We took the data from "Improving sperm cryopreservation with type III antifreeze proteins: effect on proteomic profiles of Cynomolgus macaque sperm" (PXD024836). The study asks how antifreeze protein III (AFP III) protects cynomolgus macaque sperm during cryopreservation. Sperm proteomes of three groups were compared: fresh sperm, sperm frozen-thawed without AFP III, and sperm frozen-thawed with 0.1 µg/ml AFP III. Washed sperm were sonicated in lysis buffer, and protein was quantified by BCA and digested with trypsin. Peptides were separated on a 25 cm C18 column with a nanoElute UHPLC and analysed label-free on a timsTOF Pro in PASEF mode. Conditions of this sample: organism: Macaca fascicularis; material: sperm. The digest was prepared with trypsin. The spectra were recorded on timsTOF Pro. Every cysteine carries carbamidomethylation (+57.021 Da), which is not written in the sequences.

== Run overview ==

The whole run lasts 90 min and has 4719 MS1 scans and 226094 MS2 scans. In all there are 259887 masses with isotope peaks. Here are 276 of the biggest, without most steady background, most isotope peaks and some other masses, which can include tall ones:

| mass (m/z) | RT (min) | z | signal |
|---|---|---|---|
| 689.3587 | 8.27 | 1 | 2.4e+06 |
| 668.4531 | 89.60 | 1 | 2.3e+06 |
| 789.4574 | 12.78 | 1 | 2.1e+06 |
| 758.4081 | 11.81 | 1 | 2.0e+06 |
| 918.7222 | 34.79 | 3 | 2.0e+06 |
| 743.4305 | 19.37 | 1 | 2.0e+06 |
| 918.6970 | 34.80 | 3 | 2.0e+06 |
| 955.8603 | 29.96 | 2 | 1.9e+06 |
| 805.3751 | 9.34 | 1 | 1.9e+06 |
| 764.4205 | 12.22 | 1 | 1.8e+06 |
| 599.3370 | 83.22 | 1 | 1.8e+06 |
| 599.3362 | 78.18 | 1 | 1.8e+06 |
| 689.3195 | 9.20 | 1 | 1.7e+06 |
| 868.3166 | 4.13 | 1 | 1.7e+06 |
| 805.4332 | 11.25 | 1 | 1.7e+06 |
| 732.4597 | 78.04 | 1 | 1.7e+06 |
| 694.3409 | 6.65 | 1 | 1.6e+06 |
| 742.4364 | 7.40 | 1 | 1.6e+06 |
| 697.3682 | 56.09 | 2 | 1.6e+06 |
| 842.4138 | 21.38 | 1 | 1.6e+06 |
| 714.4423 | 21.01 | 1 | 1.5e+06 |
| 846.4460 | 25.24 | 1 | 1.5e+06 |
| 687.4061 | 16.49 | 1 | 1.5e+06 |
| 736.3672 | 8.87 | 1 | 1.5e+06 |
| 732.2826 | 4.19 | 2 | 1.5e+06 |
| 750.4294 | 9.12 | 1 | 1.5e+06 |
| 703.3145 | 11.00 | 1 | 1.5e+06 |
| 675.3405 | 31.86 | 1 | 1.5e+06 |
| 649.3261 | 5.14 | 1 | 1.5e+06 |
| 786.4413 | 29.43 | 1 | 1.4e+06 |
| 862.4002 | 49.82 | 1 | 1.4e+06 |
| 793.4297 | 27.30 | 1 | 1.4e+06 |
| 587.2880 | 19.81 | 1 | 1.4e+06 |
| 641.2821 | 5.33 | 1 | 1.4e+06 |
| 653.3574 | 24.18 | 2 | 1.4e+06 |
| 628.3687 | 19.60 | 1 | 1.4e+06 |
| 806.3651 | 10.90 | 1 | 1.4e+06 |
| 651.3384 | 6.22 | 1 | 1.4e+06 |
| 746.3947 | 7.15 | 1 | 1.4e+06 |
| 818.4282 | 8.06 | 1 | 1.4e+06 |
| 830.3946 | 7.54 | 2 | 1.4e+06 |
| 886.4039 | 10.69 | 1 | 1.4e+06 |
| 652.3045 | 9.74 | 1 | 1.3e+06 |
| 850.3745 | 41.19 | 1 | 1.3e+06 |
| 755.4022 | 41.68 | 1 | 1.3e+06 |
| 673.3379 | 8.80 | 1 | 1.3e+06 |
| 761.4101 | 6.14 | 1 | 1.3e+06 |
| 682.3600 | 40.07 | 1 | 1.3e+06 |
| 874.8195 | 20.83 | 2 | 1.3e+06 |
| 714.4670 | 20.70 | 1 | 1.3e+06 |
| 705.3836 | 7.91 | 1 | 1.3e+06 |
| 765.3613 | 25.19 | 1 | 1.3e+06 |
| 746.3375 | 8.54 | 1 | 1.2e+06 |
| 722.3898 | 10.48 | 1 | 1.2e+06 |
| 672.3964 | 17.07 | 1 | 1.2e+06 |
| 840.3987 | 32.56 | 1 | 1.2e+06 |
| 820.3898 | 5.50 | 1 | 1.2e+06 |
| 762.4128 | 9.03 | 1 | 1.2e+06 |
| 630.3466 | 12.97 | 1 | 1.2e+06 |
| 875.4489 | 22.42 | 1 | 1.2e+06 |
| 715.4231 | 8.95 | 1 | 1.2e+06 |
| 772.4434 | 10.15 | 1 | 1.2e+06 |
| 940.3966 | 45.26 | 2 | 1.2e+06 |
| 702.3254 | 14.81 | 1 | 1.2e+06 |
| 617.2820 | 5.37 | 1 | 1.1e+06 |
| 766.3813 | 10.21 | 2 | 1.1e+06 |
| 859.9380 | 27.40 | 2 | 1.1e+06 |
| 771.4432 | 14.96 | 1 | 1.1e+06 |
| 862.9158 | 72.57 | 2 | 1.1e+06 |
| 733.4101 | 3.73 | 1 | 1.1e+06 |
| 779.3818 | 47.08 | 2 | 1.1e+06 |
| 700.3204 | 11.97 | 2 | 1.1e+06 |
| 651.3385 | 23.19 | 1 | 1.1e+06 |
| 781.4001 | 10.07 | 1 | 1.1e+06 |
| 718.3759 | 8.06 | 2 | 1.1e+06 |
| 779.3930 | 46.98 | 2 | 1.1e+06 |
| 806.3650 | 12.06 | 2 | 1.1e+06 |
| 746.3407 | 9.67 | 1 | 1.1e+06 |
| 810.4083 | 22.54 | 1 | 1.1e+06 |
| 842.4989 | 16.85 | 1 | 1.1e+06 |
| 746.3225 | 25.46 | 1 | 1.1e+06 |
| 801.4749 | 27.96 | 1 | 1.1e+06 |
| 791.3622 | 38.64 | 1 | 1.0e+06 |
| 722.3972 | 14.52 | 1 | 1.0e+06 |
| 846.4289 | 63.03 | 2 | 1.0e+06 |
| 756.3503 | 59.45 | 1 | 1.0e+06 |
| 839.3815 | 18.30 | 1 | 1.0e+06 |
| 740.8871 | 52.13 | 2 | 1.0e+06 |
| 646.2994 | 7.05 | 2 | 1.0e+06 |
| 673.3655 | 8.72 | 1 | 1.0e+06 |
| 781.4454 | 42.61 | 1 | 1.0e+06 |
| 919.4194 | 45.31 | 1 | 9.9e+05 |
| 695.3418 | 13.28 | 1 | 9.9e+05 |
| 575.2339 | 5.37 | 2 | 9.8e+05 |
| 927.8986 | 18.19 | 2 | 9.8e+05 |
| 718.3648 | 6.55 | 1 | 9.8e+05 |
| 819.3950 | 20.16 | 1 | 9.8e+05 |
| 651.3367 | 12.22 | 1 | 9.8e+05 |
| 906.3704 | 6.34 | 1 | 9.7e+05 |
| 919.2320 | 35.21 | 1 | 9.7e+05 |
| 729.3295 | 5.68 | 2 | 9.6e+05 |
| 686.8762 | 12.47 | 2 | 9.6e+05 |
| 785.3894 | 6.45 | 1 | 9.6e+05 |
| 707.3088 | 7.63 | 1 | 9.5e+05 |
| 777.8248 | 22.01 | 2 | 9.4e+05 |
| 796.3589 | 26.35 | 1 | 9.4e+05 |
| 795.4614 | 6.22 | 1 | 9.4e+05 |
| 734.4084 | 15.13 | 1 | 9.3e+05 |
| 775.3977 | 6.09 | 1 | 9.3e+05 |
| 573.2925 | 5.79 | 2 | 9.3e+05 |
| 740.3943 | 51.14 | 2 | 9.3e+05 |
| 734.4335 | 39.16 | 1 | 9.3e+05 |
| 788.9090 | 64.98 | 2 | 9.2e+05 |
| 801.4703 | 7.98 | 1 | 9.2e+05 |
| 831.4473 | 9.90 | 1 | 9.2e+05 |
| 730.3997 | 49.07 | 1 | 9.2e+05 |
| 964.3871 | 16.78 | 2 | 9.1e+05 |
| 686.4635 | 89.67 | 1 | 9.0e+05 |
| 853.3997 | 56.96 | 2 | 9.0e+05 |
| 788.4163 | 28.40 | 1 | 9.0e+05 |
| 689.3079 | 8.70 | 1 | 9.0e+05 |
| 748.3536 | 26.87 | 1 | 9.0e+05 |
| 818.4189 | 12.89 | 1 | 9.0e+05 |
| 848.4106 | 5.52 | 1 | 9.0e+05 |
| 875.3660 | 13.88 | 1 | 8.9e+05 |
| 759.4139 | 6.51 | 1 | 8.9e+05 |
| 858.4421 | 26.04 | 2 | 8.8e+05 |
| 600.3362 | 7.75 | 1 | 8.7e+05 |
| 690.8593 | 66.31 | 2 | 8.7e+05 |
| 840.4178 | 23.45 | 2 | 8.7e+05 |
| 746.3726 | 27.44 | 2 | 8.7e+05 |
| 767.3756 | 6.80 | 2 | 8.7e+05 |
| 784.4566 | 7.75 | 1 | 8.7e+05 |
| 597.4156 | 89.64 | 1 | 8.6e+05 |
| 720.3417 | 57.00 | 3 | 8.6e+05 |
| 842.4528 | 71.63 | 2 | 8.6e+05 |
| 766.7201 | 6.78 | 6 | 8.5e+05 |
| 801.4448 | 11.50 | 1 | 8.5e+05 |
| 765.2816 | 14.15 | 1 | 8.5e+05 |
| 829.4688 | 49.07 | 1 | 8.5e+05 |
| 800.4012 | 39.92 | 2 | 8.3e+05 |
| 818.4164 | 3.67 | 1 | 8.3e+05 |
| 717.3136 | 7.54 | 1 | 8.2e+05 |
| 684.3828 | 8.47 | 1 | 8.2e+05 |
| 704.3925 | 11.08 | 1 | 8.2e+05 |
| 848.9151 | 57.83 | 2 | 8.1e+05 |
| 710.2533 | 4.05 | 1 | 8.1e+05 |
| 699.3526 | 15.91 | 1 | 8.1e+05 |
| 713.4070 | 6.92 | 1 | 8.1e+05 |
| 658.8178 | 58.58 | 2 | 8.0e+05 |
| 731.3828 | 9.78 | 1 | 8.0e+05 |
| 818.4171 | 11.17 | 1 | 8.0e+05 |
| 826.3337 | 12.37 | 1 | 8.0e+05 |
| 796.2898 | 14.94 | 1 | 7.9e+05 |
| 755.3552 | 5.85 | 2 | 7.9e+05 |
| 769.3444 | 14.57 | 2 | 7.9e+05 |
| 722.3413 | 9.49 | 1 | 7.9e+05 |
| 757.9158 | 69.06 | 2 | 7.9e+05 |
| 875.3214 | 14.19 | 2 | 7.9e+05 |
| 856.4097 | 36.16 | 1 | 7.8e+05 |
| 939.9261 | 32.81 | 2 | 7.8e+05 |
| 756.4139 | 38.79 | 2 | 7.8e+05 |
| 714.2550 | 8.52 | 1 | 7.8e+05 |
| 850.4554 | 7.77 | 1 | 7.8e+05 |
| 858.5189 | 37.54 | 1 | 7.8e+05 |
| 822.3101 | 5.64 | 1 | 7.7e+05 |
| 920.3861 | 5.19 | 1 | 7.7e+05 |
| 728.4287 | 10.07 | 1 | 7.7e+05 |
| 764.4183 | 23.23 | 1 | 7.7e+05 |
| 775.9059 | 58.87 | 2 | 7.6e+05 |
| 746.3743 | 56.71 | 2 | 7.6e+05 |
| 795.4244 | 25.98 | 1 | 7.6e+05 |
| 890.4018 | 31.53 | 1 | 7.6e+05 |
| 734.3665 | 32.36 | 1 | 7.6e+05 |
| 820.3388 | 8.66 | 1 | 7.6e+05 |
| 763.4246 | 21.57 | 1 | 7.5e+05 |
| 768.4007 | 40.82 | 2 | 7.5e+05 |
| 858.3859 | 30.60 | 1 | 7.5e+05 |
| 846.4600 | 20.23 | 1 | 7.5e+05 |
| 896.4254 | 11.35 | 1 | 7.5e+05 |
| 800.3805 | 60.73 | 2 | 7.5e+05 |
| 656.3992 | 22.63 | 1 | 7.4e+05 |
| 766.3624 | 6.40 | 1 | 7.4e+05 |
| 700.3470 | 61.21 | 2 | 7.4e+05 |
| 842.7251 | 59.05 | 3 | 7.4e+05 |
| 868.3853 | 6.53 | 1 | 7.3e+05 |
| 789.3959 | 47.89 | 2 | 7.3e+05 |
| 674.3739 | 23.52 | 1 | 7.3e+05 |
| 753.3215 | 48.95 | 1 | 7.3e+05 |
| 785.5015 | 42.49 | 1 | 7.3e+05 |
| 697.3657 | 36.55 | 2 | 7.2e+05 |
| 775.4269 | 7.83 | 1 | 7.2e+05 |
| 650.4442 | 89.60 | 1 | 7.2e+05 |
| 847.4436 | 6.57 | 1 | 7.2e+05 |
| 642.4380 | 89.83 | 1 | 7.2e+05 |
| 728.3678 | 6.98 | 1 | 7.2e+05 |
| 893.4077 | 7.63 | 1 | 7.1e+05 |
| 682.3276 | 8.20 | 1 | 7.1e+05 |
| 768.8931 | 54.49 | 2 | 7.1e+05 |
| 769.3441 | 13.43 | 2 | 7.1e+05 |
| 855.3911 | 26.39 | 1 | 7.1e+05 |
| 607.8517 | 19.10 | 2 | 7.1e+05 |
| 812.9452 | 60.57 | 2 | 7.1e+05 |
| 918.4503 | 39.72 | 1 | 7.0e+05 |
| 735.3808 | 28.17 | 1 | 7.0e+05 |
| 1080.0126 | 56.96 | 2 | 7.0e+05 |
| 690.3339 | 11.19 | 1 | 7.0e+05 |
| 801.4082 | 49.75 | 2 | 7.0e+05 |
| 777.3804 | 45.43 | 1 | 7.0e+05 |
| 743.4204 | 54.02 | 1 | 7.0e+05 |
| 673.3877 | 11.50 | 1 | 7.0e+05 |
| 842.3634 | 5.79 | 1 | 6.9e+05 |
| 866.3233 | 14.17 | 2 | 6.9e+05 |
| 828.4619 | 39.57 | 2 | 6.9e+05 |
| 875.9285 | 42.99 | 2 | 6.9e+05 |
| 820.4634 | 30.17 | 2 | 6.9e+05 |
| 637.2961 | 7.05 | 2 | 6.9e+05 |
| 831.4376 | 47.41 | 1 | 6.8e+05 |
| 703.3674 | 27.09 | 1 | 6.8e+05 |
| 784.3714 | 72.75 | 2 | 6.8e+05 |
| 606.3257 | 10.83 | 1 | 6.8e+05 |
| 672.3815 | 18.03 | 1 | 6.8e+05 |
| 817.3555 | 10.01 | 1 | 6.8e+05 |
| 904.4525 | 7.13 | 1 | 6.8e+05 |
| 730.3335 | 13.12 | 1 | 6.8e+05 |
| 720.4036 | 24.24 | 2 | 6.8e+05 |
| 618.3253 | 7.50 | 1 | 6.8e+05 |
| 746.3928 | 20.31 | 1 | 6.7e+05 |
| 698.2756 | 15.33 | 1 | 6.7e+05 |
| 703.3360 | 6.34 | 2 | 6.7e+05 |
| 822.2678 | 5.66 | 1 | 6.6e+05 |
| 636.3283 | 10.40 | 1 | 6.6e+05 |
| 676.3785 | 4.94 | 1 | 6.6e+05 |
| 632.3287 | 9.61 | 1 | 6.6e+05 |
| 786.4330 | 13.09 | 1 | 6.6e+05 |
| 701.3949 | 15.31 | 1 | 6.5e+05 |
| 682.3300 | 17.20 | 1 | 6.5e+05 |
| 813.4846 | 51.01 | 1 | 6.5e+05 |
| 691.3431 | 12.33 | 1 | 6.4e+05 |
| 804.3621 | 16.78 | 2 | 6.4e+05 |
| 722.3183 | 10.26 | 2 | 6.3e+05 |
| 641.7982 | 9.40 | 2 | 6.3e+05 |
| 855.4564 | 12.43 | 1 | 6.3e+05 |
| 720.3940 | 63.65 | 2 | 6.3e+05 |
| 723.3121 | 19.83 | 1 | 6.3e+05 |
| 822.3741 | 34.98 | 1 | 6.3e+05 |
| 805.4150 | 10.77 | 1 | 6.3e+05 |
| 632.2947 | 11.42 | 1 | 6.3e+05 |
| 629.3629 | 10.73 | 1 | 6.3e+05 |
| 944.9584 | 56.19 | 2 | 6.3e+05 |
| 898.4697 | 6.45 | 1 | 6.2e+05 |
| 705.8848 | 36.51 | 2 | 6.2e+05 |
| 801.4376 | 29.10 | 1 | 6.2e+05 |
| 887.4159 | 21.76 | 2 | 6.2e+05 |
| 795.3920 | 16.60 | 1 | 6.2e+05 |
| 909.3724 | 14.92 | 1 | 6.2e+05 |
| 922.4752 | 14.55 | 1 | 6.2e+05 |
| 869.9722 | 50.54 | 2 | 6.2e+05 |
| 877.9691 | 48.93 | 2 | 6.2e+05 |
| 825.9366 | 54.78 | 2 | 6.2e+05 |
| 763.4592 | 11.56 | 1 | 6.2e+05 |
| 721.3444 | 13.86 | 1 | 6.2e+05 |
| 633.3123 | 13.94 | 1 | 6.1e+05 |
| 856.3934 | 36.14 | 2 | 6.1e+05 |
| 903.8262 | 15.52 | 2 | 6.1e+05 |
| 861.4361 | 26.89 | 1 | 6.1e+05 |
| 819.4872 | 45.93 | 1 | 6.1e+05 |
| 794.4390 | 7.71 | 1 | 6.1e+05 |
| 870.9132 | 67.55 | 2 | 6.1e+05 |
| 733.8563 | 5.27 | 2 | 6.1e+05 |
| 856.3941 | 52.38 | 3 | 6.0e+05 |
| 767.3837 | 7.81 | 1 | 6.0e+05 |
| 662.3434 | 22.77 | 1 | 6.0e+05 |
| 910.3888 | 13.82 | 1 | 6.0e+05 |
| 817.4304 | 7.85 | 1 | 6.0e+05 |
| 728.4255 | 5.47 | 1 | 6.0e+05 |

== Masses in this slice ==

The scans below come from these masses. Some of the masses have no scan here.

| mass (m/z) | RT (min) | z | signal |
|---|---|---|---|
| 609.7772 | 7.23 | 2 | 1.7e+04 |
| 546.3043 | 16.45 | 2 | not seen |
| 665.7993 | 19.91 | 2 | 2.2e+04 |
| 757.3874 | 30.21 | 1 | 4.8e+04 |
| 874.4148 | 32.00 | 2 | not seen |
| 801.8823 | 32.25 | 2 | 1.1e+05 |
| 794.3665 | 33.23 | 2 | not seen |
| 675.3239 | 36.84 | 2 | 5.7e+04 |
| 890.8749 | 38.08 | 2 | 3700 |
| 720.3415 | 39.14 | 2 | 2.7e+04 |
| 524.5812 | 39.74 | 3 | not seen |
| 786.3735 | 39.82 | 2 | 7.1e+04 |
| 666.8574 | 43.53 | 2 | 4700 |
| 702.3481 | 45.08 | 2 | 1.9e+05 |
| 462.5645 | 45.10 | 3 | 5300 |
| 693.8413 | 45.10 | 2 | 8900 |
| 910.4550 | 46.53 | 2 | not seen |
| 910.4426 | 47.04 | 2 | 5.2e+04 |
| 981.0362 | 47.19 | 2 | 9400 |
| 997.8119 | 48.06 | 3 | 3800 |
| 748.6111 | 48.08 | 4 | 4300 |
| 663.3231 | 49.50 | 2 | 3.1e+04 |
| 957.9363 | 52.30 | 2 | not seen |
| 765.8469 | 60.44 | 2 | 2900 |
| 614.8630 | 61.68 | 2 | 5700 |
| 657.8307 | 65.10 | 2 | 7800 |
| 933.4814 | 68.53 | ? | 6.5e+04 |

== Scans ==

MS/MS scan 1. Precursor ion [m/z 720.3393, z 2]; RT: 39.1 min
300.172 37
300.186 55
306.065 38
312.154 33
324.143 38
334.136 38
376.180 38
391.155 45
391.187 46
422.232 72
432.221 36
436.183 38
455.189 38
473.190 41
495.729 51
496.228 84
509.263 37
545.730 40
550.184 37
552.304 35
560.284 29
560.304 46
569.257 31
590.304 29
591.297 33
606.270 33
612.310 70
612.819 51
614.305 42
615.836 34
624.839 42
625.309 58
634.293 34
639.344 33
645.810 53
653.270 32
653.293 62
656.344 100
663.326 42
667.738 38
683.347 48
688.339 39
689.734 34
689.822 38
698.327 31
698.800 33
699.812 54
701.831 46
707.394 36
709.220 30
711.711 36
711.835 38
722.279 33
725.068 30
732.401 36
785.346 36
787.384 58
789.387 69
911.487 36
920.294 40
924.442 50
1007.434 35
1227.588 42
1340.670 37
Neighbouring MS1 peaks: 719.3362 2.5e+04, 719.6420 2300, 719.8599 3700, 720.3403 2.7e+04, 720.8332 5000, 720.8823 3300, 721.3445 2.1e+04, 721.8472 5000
Fragment annotation:
- 422.232: y3+ +FQK
- 656.344: y5+ +PH
- 787.384: y6+ +M
- 924.442: y7+ +H
- 612.310: y9++ +LW
- 653.293: b5+
- 312.154: b3-H2O+
- 711.835: p-NH3++
Putative IDs: {"DTLWHMPHFQK": "99%"}

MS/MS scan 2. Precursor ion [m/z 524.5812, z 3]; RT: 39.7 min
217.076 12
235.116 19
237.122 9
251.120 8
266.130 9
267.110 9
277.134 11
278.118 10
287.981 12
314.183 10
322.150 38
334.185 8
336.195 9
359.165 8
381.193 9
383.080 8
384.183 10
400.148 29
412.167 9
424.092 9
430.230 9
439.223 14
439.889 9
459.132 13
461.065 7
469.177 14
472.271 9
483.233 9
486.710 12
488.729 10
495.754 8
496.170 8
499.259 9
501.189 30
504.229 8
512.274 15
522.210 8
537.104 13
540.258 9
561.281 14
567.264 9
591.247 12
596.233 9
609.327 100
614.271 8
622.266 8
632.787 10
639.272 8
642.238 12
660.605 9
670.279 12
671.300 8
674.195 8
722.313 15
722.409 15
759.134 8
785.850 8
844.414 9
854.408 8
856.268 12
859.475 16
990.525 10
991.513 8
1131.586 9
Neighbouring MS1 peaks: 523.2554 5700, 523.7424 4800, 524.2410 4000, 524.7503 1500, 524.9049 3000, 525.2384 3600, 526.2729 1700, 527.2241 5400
Fragment annotation:
- 512.274: y4+
- 609.327: y5+ +P
- 722.409: y6+ +I
- 859.475: y7+ +H
- 430.230: y7++
- 990.525: y8+ +M
- 495.754: y8++
- 561.281: y9++ +M
- 322.150: a2+
- 334.185: internal-PHV
- 501.189: internal-TMMH
Putative IDs: {"YWTMMHIPHVEK": "99%"}

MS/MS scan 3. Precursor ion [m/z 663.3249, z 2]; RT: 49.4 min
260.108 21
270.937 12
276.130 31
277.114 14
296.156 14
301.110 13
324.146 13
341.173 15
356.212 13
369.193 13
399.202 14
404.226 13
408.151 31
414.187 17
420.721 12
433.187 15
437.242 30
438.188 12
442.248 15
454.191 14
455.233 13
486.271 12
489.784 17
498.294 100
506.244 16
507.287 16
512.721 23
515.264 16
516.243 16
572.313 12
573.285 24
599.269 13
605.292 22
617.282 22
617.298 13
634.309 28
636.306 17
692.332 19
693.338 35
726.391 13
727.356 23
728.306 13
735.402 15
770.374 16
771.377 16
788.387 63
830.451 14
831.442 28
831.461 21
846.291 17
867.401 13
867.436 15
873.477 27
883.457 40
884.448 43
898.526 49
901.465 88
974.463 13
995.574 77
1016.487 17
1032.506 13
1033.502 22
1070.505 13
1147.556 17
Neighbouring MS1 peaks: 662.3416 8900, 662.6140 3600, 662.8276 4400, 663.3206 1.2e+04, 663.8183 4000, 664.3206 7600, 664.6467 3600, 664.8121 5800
Fragment annotation:
- 692.332: y6+
- 404.226: b3+ +QKF
- 634.309: b5+ +ET
- 788.387: b7+ +PG
- 901.465: b8+ +I
- 1032.506: b9+ +M
- 276.130: y2-H2O+
- 277.114: y2-NH3+
- 408.151: y3-NH3+
- 515.264: b4-H2O+
- 516.243: b4-NH3+
- 617.298: b5-NH3+
- 770.374: b7-H2O+
- 883.457: b8-H2O+
- 884.448: b8-NH3+
- 873.477: a8+
- 399.202: internal-PGIM
- 771.377: b7-H2O+ isotope
Putative IDs: {"QKFETPGIMQF": "99%"}

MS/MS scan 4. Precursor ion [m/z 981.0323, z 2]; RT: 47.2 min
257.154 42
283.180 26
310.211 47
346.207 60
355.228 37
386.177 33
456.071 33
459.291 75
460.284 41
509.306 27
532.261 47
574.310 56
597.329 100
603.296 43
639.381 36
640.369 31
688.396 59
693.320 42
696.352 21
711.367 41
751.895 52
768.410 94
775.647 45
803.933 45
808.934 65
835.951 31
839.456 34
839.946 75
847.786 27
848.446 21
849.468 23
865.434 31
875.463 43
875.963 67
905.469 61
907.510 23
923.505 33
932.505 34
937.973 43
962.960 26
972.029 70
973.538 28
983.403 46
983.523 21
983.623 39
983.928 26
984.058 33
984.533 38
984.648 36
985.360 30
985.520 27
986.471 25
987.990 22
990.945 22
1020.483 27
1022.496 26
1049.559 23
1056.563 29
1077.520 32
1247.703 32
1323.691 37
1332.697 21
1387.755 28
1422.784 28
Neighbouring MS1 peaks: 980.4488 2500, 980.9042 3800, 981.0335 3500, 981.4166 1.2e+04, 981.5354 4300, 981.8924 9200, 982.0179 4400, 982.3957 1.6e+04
Fragment annotation:
- 346.207: y3+ +AQK
- 459.291: y4+ +L
- 574.310: y5+ +D
- 597.329: y10++
- 768.410: y14++
- 803.933: y15++ +A
- 839.456: y16++ +A
- 355.228: b4+
- 639.381: b8+
- 905.469: b10+ +EH
- 1387.755: b14+
- 751.895: b15++ +D
- 972.029: p-H2O++
Putative IDs: {"VLAAAGGVEHQQLLDLAQK": "98%"}

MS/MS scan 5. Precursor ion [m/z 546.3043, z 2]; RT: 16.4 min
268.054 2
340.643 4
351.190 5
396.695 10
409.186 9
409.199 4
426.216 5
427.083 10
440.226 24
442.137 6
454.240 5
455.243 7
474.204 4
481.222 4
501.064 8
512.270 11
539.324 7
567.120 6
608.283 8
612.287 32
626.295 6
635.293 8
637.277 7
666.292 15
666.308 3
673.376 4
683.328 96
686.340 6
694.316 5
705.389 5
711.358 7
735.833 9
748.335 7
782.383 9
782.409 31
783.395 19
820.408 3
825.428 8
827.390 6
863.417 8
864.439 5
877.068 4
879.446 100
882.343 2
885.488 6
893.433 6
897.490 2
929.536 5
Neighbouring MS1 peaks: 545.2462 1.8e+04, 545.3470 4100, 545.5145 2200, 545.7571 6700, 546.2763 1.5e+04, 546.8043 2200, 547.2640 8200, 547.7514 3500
Fragment annotation:
- 426.216: y3+ +HNR
- 612.287: y4+ +W
- 683.328: y5+ +A
- 782.383: y6+ +V
- 879.446: y7+ +P
- 440.226: y7++
- 409.186: y3-NH3+
- 666.308: y5-NH3+
- 454.240: internal-PVAW
Putative IDs: {"VLPVAWHNR": "98%"}

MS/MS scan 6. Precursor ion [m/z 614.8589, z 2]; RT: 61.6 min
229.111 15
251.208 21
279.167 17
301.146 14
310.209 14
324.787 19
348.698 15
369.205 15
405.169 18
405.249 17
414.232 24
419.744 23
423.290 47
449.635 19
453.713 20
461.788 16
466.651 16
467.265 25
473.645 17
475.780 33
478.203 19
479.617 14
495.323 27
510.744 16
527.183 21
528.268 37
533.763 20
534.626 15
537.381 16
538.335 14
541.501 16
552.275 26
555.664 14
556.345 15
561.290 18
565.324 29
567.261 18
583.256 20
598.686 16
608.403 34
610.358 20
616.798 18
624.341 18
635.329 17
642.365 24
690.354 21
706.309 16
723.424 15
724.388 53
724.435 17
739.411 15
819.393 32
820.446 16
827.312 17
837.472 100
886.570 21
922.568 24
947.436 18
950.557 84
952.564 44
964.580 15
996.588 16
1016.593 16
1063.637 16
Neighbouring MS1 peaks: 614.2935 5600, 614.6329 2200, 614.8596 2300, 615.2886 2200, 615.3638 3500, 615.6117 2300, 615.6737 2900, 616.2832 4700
Fragment annotation:
- 279.167: y2+ +LF
- 886.570: y8+
- 565.324: y10++ +QD
- 528.268: b5+
- 724.388: b7+ +PV
- 837.472: b8+ +I
- 950.557: b9+ +L
- 475.780: b9++
- 1063.637: b10+ +L
- 820.446: b8-NH3+
- 467.265: b9-NH3++
- 301.146: internal-DGK
- 310.209: internal-PVI
- 423.290: internal-PVIL
Putative IDs: {"VQDGKPVILLF": "98%"}

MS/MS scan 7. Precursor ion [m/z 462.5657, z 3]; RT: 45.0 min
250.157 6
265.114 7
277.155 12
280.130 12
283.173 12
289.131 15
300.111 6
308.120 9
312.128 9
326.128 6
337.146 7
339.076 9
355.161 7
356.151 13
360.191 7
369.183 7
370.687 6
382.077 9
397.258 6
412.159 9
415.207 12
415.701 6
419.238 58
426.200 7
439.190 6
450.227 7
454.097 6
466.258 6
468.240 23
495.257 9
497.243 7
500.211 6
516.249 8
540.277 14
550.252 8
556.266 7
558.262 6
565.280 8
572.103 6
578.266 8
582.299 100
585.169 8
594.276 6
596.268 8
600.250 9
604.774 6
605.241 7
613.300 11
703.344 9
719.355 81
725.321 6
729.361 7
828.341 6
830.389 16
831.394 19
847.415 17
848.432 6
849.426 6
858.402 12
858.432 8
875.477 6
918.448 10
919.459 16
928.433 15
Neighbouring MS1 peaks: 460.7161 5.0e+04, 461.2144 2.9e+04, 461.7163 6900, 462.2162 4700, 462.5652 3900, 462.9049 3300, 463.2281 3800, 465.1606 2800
Fragment annotation:
- 419.238: y3+ +LMR
- 582.299: y4+ +Y
- 719.355: y5+ +H
- 847.415: y6+ +Q
- 918.448: y7+ +A
- 355.161: b4+
- 468.240: b5+ +L
- 289.131: y2-NH3+
- 565.280: y4-NH3+
- 830.389: y6-NH3+
- 415.701: y6-NH3++
- 337.146: b4-H2O+
- 450.227: b5-H2O+
Putative IDs: {"GIS[Dehydrated]DLAQHYLMR": "45%", "GISD[Dehydrated]LAQHYLMR": "45%"}

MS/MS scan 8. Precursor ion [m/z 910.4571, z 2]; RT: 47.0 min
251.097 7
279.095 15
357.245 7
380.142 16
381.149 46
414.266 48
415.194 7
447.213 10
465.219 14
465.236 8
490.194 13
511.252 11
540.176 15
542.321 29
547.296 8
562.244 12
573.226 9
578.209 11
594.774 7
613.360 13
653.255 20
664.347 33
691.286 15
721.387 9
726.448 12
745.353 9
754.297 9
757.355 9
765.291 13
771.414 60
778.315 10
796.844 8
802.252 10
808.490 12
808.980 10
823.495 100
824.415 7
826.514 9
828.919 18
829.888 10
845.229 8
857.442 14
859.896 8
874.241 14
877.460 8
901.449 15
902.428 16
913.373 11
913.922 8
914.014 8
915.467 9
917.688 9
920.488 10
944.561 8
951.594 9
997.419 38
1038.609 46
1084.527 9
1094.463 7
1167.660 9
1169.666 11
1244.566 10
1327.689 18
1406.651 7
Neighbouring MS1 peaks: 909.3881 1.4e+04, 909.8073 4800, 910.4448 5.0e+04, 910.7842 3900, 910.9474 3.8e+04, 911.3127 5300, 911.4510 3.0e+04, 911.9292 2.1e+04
Fragment annotation:
- 357.245: y3+ +PLK
- 414.266: y4+ +G
- 542.321: y5+ +Q
- 613.360: y6+ +A
- 726.448: y7+ +L
- 823.495: y8+ +P
- 951.594: y9+ +K
- 1038.609: y10+ +S
- 1167.660: y11+ +E
- 1327.689: y12+ +C
- 664.347: y12++
- 771.414: y14++ +TL
- 828.919: y15++ +D
- 279.095: b2+ +YD
- 380.142: b3+ +T
- 653.255: b5+ +LC
- 997.419: b8+ +ESK
- 1094.463: b9+ +P
- 1406.651: b12+ +LAQ
- 251.097: a2+
- 901.449: p-H2O++
- 490.194: internal-DTLC
Putative IDs: {"YDTLCESKPLAQGPLK": "99%"}

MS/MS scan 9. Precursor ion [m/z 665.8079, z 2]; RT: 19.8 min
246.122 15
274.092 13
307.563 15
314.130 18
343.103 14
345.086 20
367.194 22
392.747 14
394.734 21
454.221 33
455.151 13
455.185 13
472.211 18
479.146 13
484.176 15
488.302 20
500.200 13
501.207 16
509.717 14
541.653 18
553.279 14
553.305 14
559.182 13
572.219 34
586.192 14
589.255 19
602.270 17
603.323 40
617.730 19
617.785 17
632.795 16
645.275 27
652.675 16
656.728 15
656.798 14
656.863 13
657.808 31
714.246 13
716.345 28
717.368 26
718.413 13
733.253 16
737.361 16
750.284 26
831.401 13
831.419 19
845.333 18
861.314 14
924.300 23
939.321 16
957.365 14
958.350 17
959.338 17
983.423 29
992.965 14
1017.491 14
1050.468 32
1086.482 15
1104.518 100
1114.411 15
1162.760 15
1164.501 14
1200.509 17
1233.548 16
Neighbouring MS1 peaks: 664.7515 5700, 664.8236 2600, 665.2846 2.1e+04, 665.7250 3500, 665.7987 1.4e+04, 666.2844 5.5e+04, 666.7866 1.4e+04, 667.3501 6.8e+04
Fragment annotation:
- 488.302: y4+
- 603.323: y5+ +D
- 717.368: y6+ +N
- 831.419: y7+ +N
- 1017.491: y8+ +W
- 1104.518: y9+ +S
- 1233.548: y10+ +E
- 314.130: b3+ +PES
- 500.200: b4+ +W
- 958.350: b8+
- 472.211: a4+
- 656.798: p-H2O++
Putative IDs: {"PESWNNDDILK": "99%"}

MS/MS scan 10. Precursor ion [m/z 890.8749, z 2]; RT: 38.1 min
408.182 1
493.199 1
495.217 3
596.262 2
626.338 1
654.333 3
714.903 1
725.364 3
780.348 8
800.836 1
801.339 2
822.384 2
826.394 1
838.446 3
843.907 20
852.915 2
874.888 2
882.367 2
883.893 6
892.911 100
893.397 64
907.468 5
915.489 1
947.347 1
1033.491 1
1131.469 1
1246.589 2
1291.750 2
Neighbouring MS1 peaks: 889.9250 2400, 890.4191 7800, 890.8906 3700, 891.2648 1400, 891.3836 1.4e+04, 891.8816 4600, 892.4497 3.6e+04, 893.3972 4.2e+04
Fragment annotation:
- 1246.589: y11+
- 882.367: p-NH3++
Putative IDs: {"ENMCPSMNLFSHGTR": "60%"}

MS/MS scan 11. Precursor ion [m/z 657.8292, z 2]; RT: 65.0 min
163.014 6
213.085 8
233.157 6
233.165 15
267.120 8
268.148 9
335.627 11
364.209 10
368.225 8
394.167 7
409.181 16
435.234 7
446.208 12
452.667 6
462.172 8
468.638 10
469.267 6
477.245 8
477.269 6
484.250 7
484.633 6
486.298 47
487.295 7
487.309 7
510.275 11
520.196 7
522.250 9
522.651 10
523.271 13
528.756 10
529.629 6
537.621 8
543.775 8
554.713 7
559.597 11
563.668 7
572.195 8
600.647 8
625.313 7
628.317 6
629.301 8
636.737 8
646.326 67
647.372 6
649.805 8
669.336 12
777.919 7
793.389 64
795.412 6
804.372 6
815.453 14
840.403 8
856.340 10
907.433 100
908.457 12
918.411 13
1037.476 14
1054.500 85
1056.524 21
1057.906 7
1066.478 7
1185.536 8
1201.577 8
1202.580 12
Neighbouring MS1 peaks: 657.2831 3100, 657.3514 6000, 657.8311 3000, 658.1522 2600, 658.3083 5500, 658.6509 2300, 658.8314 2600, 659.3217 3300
Fragment annotation:
- 486.298: y4+
- 646.326: y5+ +C
- 793.389: y6+ +F
- 907.433: y7+ +N
- 1054.500: y8+ +F
- 1201.577: y9+ +F
- 669.336: b5+
- 469.267: y4-NH3+
- 628.317: y5-H2O+
- 629.301: y5-NH3+
- 1037.476: y8-NH3+
- 233.165: a2+
- 409.181: internal-FFN
- 1202.580: y9+ isotope
Putative IDs: {"LFFNFCPTLR": "99%"}

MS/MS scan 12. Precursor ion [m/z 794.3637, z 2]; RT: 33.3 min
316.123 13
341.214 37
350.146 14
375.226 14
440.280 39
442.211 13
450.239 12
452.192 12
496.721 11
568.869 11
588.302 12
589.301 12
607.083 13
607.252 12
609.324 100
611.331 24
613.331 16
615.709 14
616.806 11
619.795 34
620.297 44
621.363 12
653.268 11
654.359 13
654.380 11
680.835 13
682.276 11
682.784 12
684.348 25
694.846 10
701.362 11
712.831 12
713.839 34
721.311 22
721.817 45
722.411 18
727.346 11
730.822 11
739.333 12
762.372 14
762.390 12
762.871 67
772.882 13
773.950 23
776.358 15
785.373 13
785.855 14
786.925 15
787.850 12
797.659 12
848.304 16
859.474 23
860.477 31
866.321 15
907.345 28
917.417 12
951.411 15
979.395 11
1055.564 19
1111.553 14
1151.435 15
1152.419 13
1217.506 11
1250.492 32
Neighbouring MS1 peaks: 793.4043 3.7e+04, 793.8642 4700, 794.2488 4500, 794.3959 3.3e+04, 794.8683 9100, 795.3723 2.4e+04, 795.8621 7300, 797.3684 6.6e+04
Relative to scan 2, this peptide measures about 15.99 Da heavier. Shared peaks include that scan's y5+, y6+ and y7+.
Fragment annotation:
- 375.226: y3+ +VEK
- 609.324: y5+ +PH
- 722.411: y6+ +I
- 859.474: y7+ +H
- 619.795: y10++ +TM[Oxidation]M
- 712.831: y11++ +W
- 350.146: b2+ +YW
- 866.321: b6+
- 979.395: b7+ +I
- 607.252: b9++ +PH
- 721.311: b11++ +VE
- 680.835: y11-CH4SO++
- 848.304: b6-H2O+
- 951.411: a7+
- 762.372: p-CH4SO++
- 785.373: p-H2O++
- 785.855: p-NH3++
- 620.297: y10++ isotope
Putative IDs: {"YWTM[Oxidation]MHIPHVEK": "70%", "YWTMM[Oxidation]HIPHVEK": "30%"}

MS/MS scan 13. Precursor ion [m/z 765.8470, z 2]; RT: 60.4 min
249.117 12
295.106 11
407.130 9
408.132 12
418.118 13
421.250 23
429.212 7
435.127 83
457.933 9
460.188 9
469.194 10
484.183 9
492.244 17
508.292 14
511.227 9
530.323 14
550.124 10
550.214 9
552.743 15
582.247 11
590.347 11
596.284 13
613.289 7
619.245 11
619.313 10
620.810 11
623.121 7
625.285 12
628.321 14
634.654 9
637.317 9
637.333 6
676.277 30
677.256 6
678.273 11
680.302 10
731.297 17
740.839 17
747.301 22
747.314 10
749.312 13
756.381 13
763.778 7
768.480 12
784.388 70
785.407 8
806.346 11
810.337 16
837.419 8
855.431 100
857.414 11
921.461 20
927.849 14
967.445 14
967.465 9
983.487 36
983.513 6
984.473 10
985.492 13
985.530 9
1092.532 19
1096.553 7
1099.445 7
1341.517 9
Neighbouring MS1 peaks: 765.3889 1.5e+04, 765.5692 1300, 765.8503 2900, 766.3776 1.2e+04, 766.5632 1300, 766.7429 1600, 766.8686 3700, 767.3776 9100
Fragment annotation:
- 421.250: y3+ +FVR
- 508.292: y4+ +S
- 637.333: y5+ +E
- 784.388: y6+ +F
- 855.431: y7+ +A
- 983.487: y8+ +Q
- 492.244: y8++
- 1096.553: y9+ +I
- 435.127: b3+ +[Glu->pyro-Glu]-EYC
- 676.277: b5+ +IQ
- 747.314: b6+ +A
- 619.313: y5-H2O+
- 837.419: y7-H2O+
- 407.130: a3+
Putative IDs: {"[Glu->pyro-Glu]-EYCIQAFESFVR": "75%"}

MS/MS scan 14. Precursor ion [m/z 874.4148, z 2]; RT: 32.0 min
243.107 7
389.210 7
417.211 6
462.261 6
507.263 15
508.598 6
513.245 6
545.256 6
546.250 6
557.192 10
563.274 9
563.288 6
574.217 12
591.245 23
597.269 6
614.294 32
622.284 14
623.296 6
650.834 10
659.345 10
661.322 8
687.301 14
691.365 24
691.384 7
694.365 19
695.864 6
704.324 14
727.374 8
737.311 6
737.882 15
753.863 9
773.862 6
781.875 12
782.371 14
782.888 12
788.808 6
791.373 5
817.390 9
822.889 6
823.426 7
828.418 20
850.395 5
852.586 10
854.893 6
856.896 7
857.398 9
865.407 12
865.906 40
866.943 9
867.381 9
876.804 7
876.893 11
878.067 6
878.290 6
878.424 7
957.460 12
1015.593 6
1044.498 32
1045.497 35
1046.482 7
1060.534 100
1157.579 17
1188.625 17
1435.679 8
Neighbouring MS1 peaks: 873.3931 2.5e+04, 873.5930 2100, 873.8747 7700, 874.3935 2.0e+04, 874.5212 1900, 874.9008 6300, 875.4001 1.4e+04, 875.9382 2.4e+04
Fragment annotation:
- 513.245: y4+
- 614.294: y5+ +T
- 727.374: y6+ +L
- 828.418: y7+ +T
- 957.460: y8+ +E
- 1044.498: y9+ +S
- 1157.579: y10+ +L
- 781.875: y14++
- 817.390: y15++ +A
- 243.107: b3+ +NAG
- 591.245: b6+ +ANY
- 704.324: b7+ +L
- 791.373: b8+ +S
- 597.269: y5-NH3+
- 574.217: b6-NH3+
- 687.301: b7-NH3+
- 865.407: p-H2O++
- 865.906: p-NH3++
- 782.371: y14++ isotope
- 1045.497: y9+ isotope
Putative IDs: {"NAGANYLSETLTSHNR": "99%"}

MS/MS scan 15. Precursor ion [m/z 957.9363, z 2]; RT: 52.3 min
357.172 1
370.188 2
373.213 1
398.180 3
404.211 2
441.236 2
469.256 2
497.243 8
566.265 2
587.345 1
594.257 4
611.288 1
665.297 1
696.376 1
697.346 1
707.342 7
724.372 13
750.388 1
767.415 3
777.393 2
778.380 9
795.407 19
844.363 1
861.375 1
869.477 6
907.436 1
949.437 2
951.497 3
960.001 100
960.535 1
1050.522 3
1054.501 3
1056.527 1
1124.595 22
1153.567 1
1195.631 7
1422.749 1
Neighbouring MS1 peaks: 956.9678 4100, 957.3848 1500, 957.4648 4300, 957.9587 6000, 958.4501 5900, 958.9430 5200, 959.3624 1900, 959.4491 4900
Fragment annotation:
- 404.211: y3+ +QEK
- 907.436: y7+
- 1054.501: y8+ +F
- 1153.567: y9+ +V
- 844.363: y14++
- 357.172: b3+ +INE
- 861.375: b8+
- 949.437: p-NH3++
Putative IDs: {"INESCGTVFENFIQEK": "85%"}

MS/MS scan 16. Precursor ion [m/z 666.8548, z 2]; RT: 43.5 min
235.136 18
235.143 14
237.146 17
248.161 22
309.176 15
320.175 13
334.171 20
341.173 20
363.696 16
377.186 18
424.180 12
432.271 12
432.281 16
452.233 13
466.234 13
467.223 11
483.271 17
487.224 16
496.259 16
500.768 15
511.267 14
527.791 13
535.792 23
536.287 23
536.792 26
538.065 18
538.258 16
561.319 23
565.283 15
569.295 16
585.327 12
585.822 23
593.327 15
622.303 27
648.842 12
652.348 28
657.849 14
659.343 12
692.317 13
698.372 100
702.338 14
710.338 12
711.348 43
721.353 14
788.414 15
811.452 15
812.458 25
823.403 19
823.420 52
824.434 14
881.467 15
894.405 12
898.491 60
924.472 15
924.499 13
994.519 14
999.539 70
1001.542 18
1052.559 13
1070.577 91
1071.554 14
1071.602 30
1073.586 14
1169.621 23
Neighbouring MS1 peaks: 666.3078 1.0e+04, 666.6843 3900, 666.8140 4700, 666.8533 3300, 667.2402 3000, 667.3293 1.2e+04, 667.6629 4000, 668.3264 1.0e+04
Fragment annotation:
- 248.161: y2+ +TK
- 432.281: y4+ +AI
- 561.319: y5+ +E
- 698.372: y6+ +H
- 811.452: y7+ +I
- 898.491: y8+ +S
- 999.539: y9+ +T
- 1070.577: y10+ +A
- 535.792: y10++
- 585.327: y11++ +V
- 334.171: b3+ +YVA
- 341.173: y6-NH3++
- 881.467: y8-NH3+
- 1052.559: y10-H2O+
- 235.143: a2+
- 657.849: p-H2O++
- 467.223: internal-SIHE
Putative IDs: {"YVATSIHEAITK": "99%"}

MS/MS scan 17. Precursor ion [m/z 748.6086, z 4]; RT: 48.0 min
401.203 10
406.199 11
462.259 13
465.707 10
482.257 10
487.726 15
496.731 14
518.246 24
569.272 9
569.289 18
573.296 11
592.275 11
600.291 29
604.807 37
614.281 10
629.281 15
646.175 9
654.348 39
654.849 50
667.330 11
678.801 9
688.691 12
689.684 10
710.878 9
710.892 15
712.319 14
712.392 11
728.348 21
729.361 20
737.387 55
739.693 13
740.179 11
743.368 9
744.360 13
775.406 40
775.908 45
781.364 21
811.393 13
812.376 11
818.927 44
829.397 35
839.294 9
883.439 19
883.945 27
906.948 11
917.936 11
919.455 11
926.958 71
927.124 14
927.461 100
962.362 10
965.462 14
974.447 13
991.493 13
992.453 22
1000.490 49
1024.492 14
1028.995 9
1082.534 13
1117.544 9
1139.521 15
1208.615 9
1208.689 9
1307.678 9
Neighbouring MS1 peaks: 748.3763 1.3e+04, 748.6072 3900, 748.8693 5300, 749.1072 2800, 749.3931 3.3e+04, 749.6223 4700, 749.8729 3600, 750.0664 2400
Fragment annotation:
- 482.257: y4+
- 569.289: y5+ +S
- 781.364: y7+ +PD
- 1024.492: y9+ +SR
- 1208.615: y11+ +AI
- 604.807: y11++
- 1307.678: y12+ +V
- 654.348: y12++
- 710.892: y13++ +I
- 775.406: y14++ +E
- 818.927: y15++ +S
- 883.439: y16++ +E
- 926.958: y17++ +S
- 1000.490: y18++ +F
- 667.330: y18+++
- 600.291: b5+
- 728.348: b6+ +Q
- 829.397: b7+ +T
- 992.453: b8+ +Y
- 496.731: b8++
- 1139.521: b9+ +F
- 919.455: y8-H2O+
- 991.493: y18-H2O++
- 811.393: b7-H2O+
- 812.376: b7-NH3+
- 406.199: b7-H2O++
- 974.447: b8-H2O+
- 487.726: b8-H2O++
- 744.360: p-NH3++++
- 654.849: y12++ isotope
- 775.908: y14++ isotope
- 883.945: y16++ isotope
- 927.461: y17++ isotope
Putative IDs: {"VDKEQQTYFSESEIVAISRPDSSFTK": "99%"}

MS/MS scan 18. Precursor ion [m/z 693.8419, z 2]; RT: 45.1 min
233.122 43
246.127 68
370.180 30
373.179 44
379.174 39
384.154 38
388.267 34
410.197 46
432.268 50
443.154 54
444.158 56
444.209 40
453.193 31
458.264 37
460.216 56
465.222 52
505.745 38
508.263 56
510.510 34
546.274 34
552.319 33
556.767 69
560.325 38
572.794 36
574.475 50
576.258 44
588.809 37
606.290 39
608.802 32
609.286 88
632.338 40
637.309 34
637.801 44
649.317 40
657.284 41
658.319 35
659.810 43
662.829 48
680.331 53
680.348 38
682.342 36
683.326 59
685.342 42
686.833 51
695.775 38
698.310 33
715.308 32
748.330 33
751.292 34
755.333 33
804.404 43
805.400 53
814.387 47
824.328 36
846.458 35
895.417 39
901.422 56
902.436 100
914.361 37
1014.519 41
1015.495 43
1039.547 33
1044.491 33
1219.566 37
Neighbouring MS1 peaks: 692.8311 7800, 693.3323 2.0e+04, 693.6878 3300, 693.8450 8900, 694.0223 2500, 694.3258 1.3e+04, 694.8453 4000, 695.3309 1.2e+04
Fragment annotation: nothing assigned
Putative IDs: no confident match

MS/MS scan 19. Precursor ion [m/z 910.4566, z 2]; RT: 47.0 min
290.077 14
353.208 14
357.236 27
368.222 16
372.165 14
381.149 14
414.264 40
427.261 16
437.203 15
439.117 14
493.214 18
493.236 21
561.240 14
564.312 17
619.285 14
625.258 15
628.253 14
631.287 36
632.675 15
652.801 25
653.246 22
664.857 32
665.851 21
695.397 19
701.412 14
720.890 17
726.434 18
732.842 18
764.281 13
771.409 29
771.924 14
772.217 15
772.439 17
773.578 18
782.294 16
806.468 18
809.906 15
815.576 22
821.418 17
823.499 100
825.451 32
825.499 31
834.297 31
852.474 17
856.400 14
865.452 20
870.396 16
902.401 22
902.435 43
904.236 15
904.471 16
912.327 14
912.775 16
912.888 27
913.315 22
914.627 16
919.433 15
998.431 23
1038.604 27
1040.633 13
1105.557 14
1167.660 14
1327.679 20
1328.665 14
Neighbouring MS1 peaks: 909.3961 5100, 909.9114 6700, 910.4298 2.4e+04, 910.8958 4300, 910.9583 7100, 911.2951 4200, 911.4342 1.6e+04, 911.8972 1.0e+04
Same precursor as scan 8 and at about the same time. The peaks in common include scan 8's b5+, y4+, y7+, y8+, y10+, y11+, y12+ and y14++.
Fragment annotation:
- 414.264: y4+
- 726.434: y7+ +LAQ
- 823.499: y8+ +P
- 1038.604: y10+ +SK
- 1167.660: y11+ +E
- 1327.679: y12+ +C
- 720.890: y13++ +L
- 771.409: y14++ +T
- 493.236: b4+
- 653.246: b5+ +C
- 782.294: b6+ +E
- 806.468: y8-NH3+
- 764.281: b6-H2O+
- 631.287: b11-NH3++
- 625.258: a5+
Putative IDs: {"YDTLCESKPLAQGPLK": "90%"}

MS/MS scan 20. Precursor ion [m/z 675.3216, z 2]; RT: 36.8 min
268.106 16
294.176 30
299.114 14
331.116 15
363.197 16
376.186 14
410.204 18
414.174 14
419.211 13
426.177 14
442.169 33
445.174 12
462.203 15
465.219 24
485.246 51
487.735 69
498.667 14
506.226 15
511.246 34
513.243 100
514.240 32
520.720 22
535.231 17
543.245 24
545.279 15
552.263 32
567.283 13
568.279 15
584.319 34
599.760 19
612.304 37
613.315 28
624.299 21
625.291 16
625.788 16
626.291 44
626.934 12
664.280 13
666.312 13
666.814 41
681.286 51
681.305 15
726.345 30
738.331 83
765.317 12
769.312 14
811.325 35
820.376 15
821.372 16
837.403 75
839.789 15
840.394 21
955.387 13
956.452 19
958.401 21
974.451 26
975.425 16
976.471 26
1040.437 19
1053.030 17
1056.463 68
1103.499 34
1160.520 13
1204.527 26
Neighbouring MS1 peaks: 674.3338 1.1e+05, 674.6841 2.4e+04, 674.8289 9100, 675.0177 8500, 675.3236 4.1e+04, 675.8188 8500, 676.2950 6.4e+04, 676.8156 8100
Fragment annotation:
- 294.176: y2+ +FK
- 624.299: y5+ +NTD
- 738.331: y6+ +N
- 837.403: y7+ +V
- 419.211: y7++
- 974.451: y8+ +H
- 487.735: y8++
- 1103.499: y9+ +E
- 552.263: y9++
- 625.788: y10++ +F
- 376.186: b3+ +VFE
- 513.243: b4+ +H
- 612.304: b5+ +V
- 726.345: b6+ +N
- 840.394: b7+ +N
- 1056.463: b9+ +TD
- 820.376: y7-NH3+
- 410.204: y7-H2O++
- 956.452: y8-H2O+
- 543.245: y9-H2O++
- 485.246: a4+
- 666.312: p-H2O++
- 666.814: p-NH3++
- 414.174: internal-FEH
- 465.219: internal-HVNN
- 821.372: y7-NH3+ isotope
Putative IDs: {"VFEHVNNTDFK": "99%"}

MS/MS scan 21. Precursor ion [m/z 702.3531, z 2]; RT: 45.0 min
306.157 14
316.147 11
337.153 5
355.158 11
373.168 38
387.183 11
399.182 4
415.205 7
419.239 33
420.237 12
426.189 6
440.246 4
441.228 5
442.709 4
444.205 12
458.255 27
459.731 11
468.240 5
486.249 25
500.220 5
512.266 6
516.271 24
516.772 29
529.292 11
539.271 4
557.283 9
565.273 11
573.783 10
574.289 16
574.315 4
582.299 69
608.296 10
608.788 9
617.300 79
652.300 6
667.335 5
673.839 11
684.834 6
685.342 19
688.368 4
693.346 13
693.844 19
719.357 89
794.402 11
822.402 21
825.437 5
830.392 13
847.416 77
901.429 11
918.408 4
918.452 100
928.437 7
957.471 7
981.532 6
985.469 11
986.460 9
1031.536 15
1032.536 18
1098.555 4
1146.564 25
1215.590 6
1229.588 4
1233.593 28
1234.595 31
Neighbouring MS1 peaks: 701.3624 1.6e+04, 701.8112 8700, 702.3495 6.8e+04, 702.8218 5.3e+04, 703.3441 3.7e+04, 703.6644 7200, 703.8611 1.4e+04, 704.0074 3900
Fragment annotation:
- 306.157: y2+ +MR
- 419.239: y3+ +L
- 582.299: y4+ +Y
- 719.357: y5+ +H
- 847.416: y6+ +Q
- 918.452: y7+ +A
- 459.731: y7++
- 1031.536: y8+ +L
- 516.271: y8++
- 1146.564: y9+ +D
- 573.783: y9++
- 1233.593: y10+ +S
- 617.300: y10++
- 673.839: y11++ +I
- 373.168: b4+
- 486.249: b5+ +L
- 557.283: b6+ +A
- 685.342: b7+ +Q
- 822.402: b8+ +H
- 985.469: b9+ +Y
- 1098.555: b10+ +L
- 1229.588: b11+ +M
- 565.273: y4-NH3+
- 830.392: y6-NH3+
- 901.429: y7-NH3+
- 1215.590: y10-H2O+
- 608.296: y10-H2O++
- 608.788: y10-NH3++
- 355.158: b4-H2O+
- 468.240: b5-H2O+
- 539.271: b6-H2O+
- 667.335: b7-H2O+
- 458.255: a5+
- 529.292: a6+
- 794.402: a8+
- 957.471: a9+
- 693.346: p-H2O++
- 693.844: p-NH3++
- 316.147: internal-ISD
- 387.183: internal-SDLA
- 500.220: internal-AQHY
- 516.772: y8++ isotope
- 1032.536: y8+ isotope
- 1234.595: y10+ isotope
Putative IDs: {"GISDLAQHYLMR": "99%"}

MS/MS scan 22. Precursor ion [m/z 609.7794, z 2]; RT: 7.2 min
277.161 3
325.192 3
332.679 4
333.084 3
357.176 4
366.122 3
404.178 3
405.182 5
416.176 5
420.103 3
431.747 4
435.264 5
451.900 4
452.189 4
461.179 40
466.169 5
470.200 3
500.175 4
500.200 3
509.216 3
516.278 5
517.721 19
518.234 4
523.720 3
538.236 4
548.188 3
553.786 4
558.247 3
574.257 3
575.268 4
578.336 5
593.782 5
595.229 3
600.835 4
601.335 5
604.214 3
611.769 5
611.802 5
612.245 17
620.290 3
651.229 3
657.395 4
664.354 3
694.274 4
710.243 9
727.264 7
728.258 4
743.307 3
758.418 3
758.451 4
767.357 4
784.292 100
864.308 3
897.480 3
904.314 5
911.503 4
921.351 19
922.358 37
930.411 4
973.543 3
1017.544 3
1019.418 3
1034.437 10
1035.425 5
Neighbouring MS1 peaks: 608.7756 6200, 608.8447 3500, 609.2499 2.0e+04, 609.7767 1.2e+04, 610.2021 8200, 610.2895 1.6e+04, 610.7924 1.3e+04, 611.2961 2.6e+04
Fragment annotation:
- 612.245: y4+
- 727.264: y5+ +N[Deamidated]
- 784.292: y6+ +G
- 921.351: y7+ +H
- 461.179: y7++
- 1034.437: y8+ +L
- 517.721: y8++
- 574.257: y9++ +L
- 435.264: b4+
- 930.411: b8+
- 595.229: y4-NH3+
- 710.243: y5-NH3+
- 904.314: y7-NH3+
- 509.216: y8-NH3++
- 333.084: internal-GN[Deamidated]C
Putative IDs: {"ALLHGN[Deamidated]CYNR": "99%"}

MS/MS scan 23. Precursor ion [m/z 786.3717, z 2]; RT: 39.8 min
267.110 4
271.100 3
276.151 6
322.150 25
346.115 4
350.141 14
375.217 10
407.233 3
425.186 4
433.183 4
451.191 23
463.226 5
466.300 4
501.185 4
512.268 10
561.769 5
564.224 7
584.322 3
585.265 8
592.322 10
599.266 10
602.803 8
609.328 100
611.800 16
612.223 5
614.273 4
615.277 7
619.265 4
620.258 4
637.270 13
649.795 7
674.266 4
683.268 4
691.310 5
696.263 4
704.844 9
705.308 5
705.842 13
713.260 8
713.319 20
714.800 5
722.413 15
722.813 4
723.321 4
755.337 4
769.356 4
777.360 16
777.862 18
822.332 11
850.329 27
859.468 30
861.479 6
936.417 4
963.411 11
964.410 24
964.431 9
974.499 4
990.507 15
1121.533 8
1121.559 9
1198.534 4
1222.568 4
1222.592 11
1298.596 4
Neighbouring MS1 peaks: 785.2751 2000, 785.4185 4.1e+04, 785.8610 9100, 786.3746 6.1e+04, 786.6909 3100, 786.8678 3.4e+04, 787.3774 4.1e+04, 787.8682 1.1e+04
Same neutral mass as scan 2, in a different charge state and at about the same time. Shared peaks include that scan's y5+, y6+, y7+ and y8+.
Fragment annotation:
- 276.151: y2+ +EK
- 375.217: y3+ +V
- 609.328: y5+ +PH
- 722.413: y6+ +I
- 859.468: y7+ +H
- 990.507: y8+ +M
- 1121.559: y9+ +M
- 1222.592: y10+ +T
- 611.800: y10++
- 704.844: y11++ +W
- 350.141: b2+ +YW
- 451.191: b3+ +T
- 850.329: b6+ +MMH
- 963.411: b7+ +I
- 599.266: b9++ +PH
- 713.319: b11++ +VE
- 433.183: b3-H2O+
- 564.224: b4-H2O+
- 322.150: a2+
- 822.332: a6+
- 777.360: p-H2O++
- 777.862: p-NH3++
- 463.226: internal-PHVE
- 501.185: internal-TMMH
Putative IDs: {"YWTMMHIPHVEK": "99%"}

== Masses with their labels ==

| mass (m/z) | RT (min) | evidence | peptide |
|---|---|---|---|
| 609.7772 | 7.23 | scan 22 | ALLHGN[Deamidated]CYNR |
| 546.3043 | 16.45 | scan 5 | VLPVAWHNR |
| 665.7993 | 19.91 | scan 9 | PESWNNDDILK |
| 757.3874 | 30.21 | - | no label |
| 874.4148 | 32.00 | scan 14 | NAGANYLSETLTSHNR |
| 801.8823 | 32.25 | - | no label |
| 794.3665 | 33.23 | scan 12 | YWTM[Oxidation]MHIPHVEK (site uncertain) |
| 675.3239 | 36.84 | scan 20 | VFEHVNNTDFK |
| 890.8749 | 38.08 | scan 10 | ENMCPSMNLFSHGTR (uncertain) |
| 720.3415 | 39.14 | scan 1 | DTLWHMPHFQK |
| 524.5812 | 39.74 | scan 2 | YWTMMHIPHVEK |
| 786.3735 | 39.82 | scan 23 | YWTMMHIPHVEK |
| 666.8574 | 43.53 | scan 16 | YVATSIHEAITK |
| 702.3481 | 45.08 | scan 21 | GISDLAQHYLMR |
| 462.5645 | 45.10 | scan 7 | GIS[Dehydrated]DLAQHYLMR (site uncertain) |
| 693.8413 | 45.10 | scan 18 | no label |
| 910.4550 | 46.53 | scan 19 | YDTLCESKPLAQGPLK |
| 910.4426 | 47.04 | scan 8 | YDTLCESKPLAQGPLK |
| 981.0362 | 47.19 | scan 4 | VLAAAGGVEHQQLLDLAQK |
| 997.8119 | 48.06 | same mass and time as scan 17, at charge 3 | VDKEQQTYFSESEIVAISRPDSSFTK |
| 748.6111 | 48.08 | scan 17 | VDKEQQTYFSESEIVAISRPDSSFTK |
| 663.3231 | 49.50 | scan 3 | QKFETPGIMQF |
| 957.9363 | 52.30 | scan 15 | INESCGTVFENFIQEK |
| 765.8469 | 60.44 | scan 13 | [Glu->pyro-Glu]-EYCIQAFESFVR (uncertain) |
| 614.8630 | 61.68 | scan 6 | VQDGKPVILLF |
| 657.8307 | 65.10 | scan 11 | LFFNFCPTLR |
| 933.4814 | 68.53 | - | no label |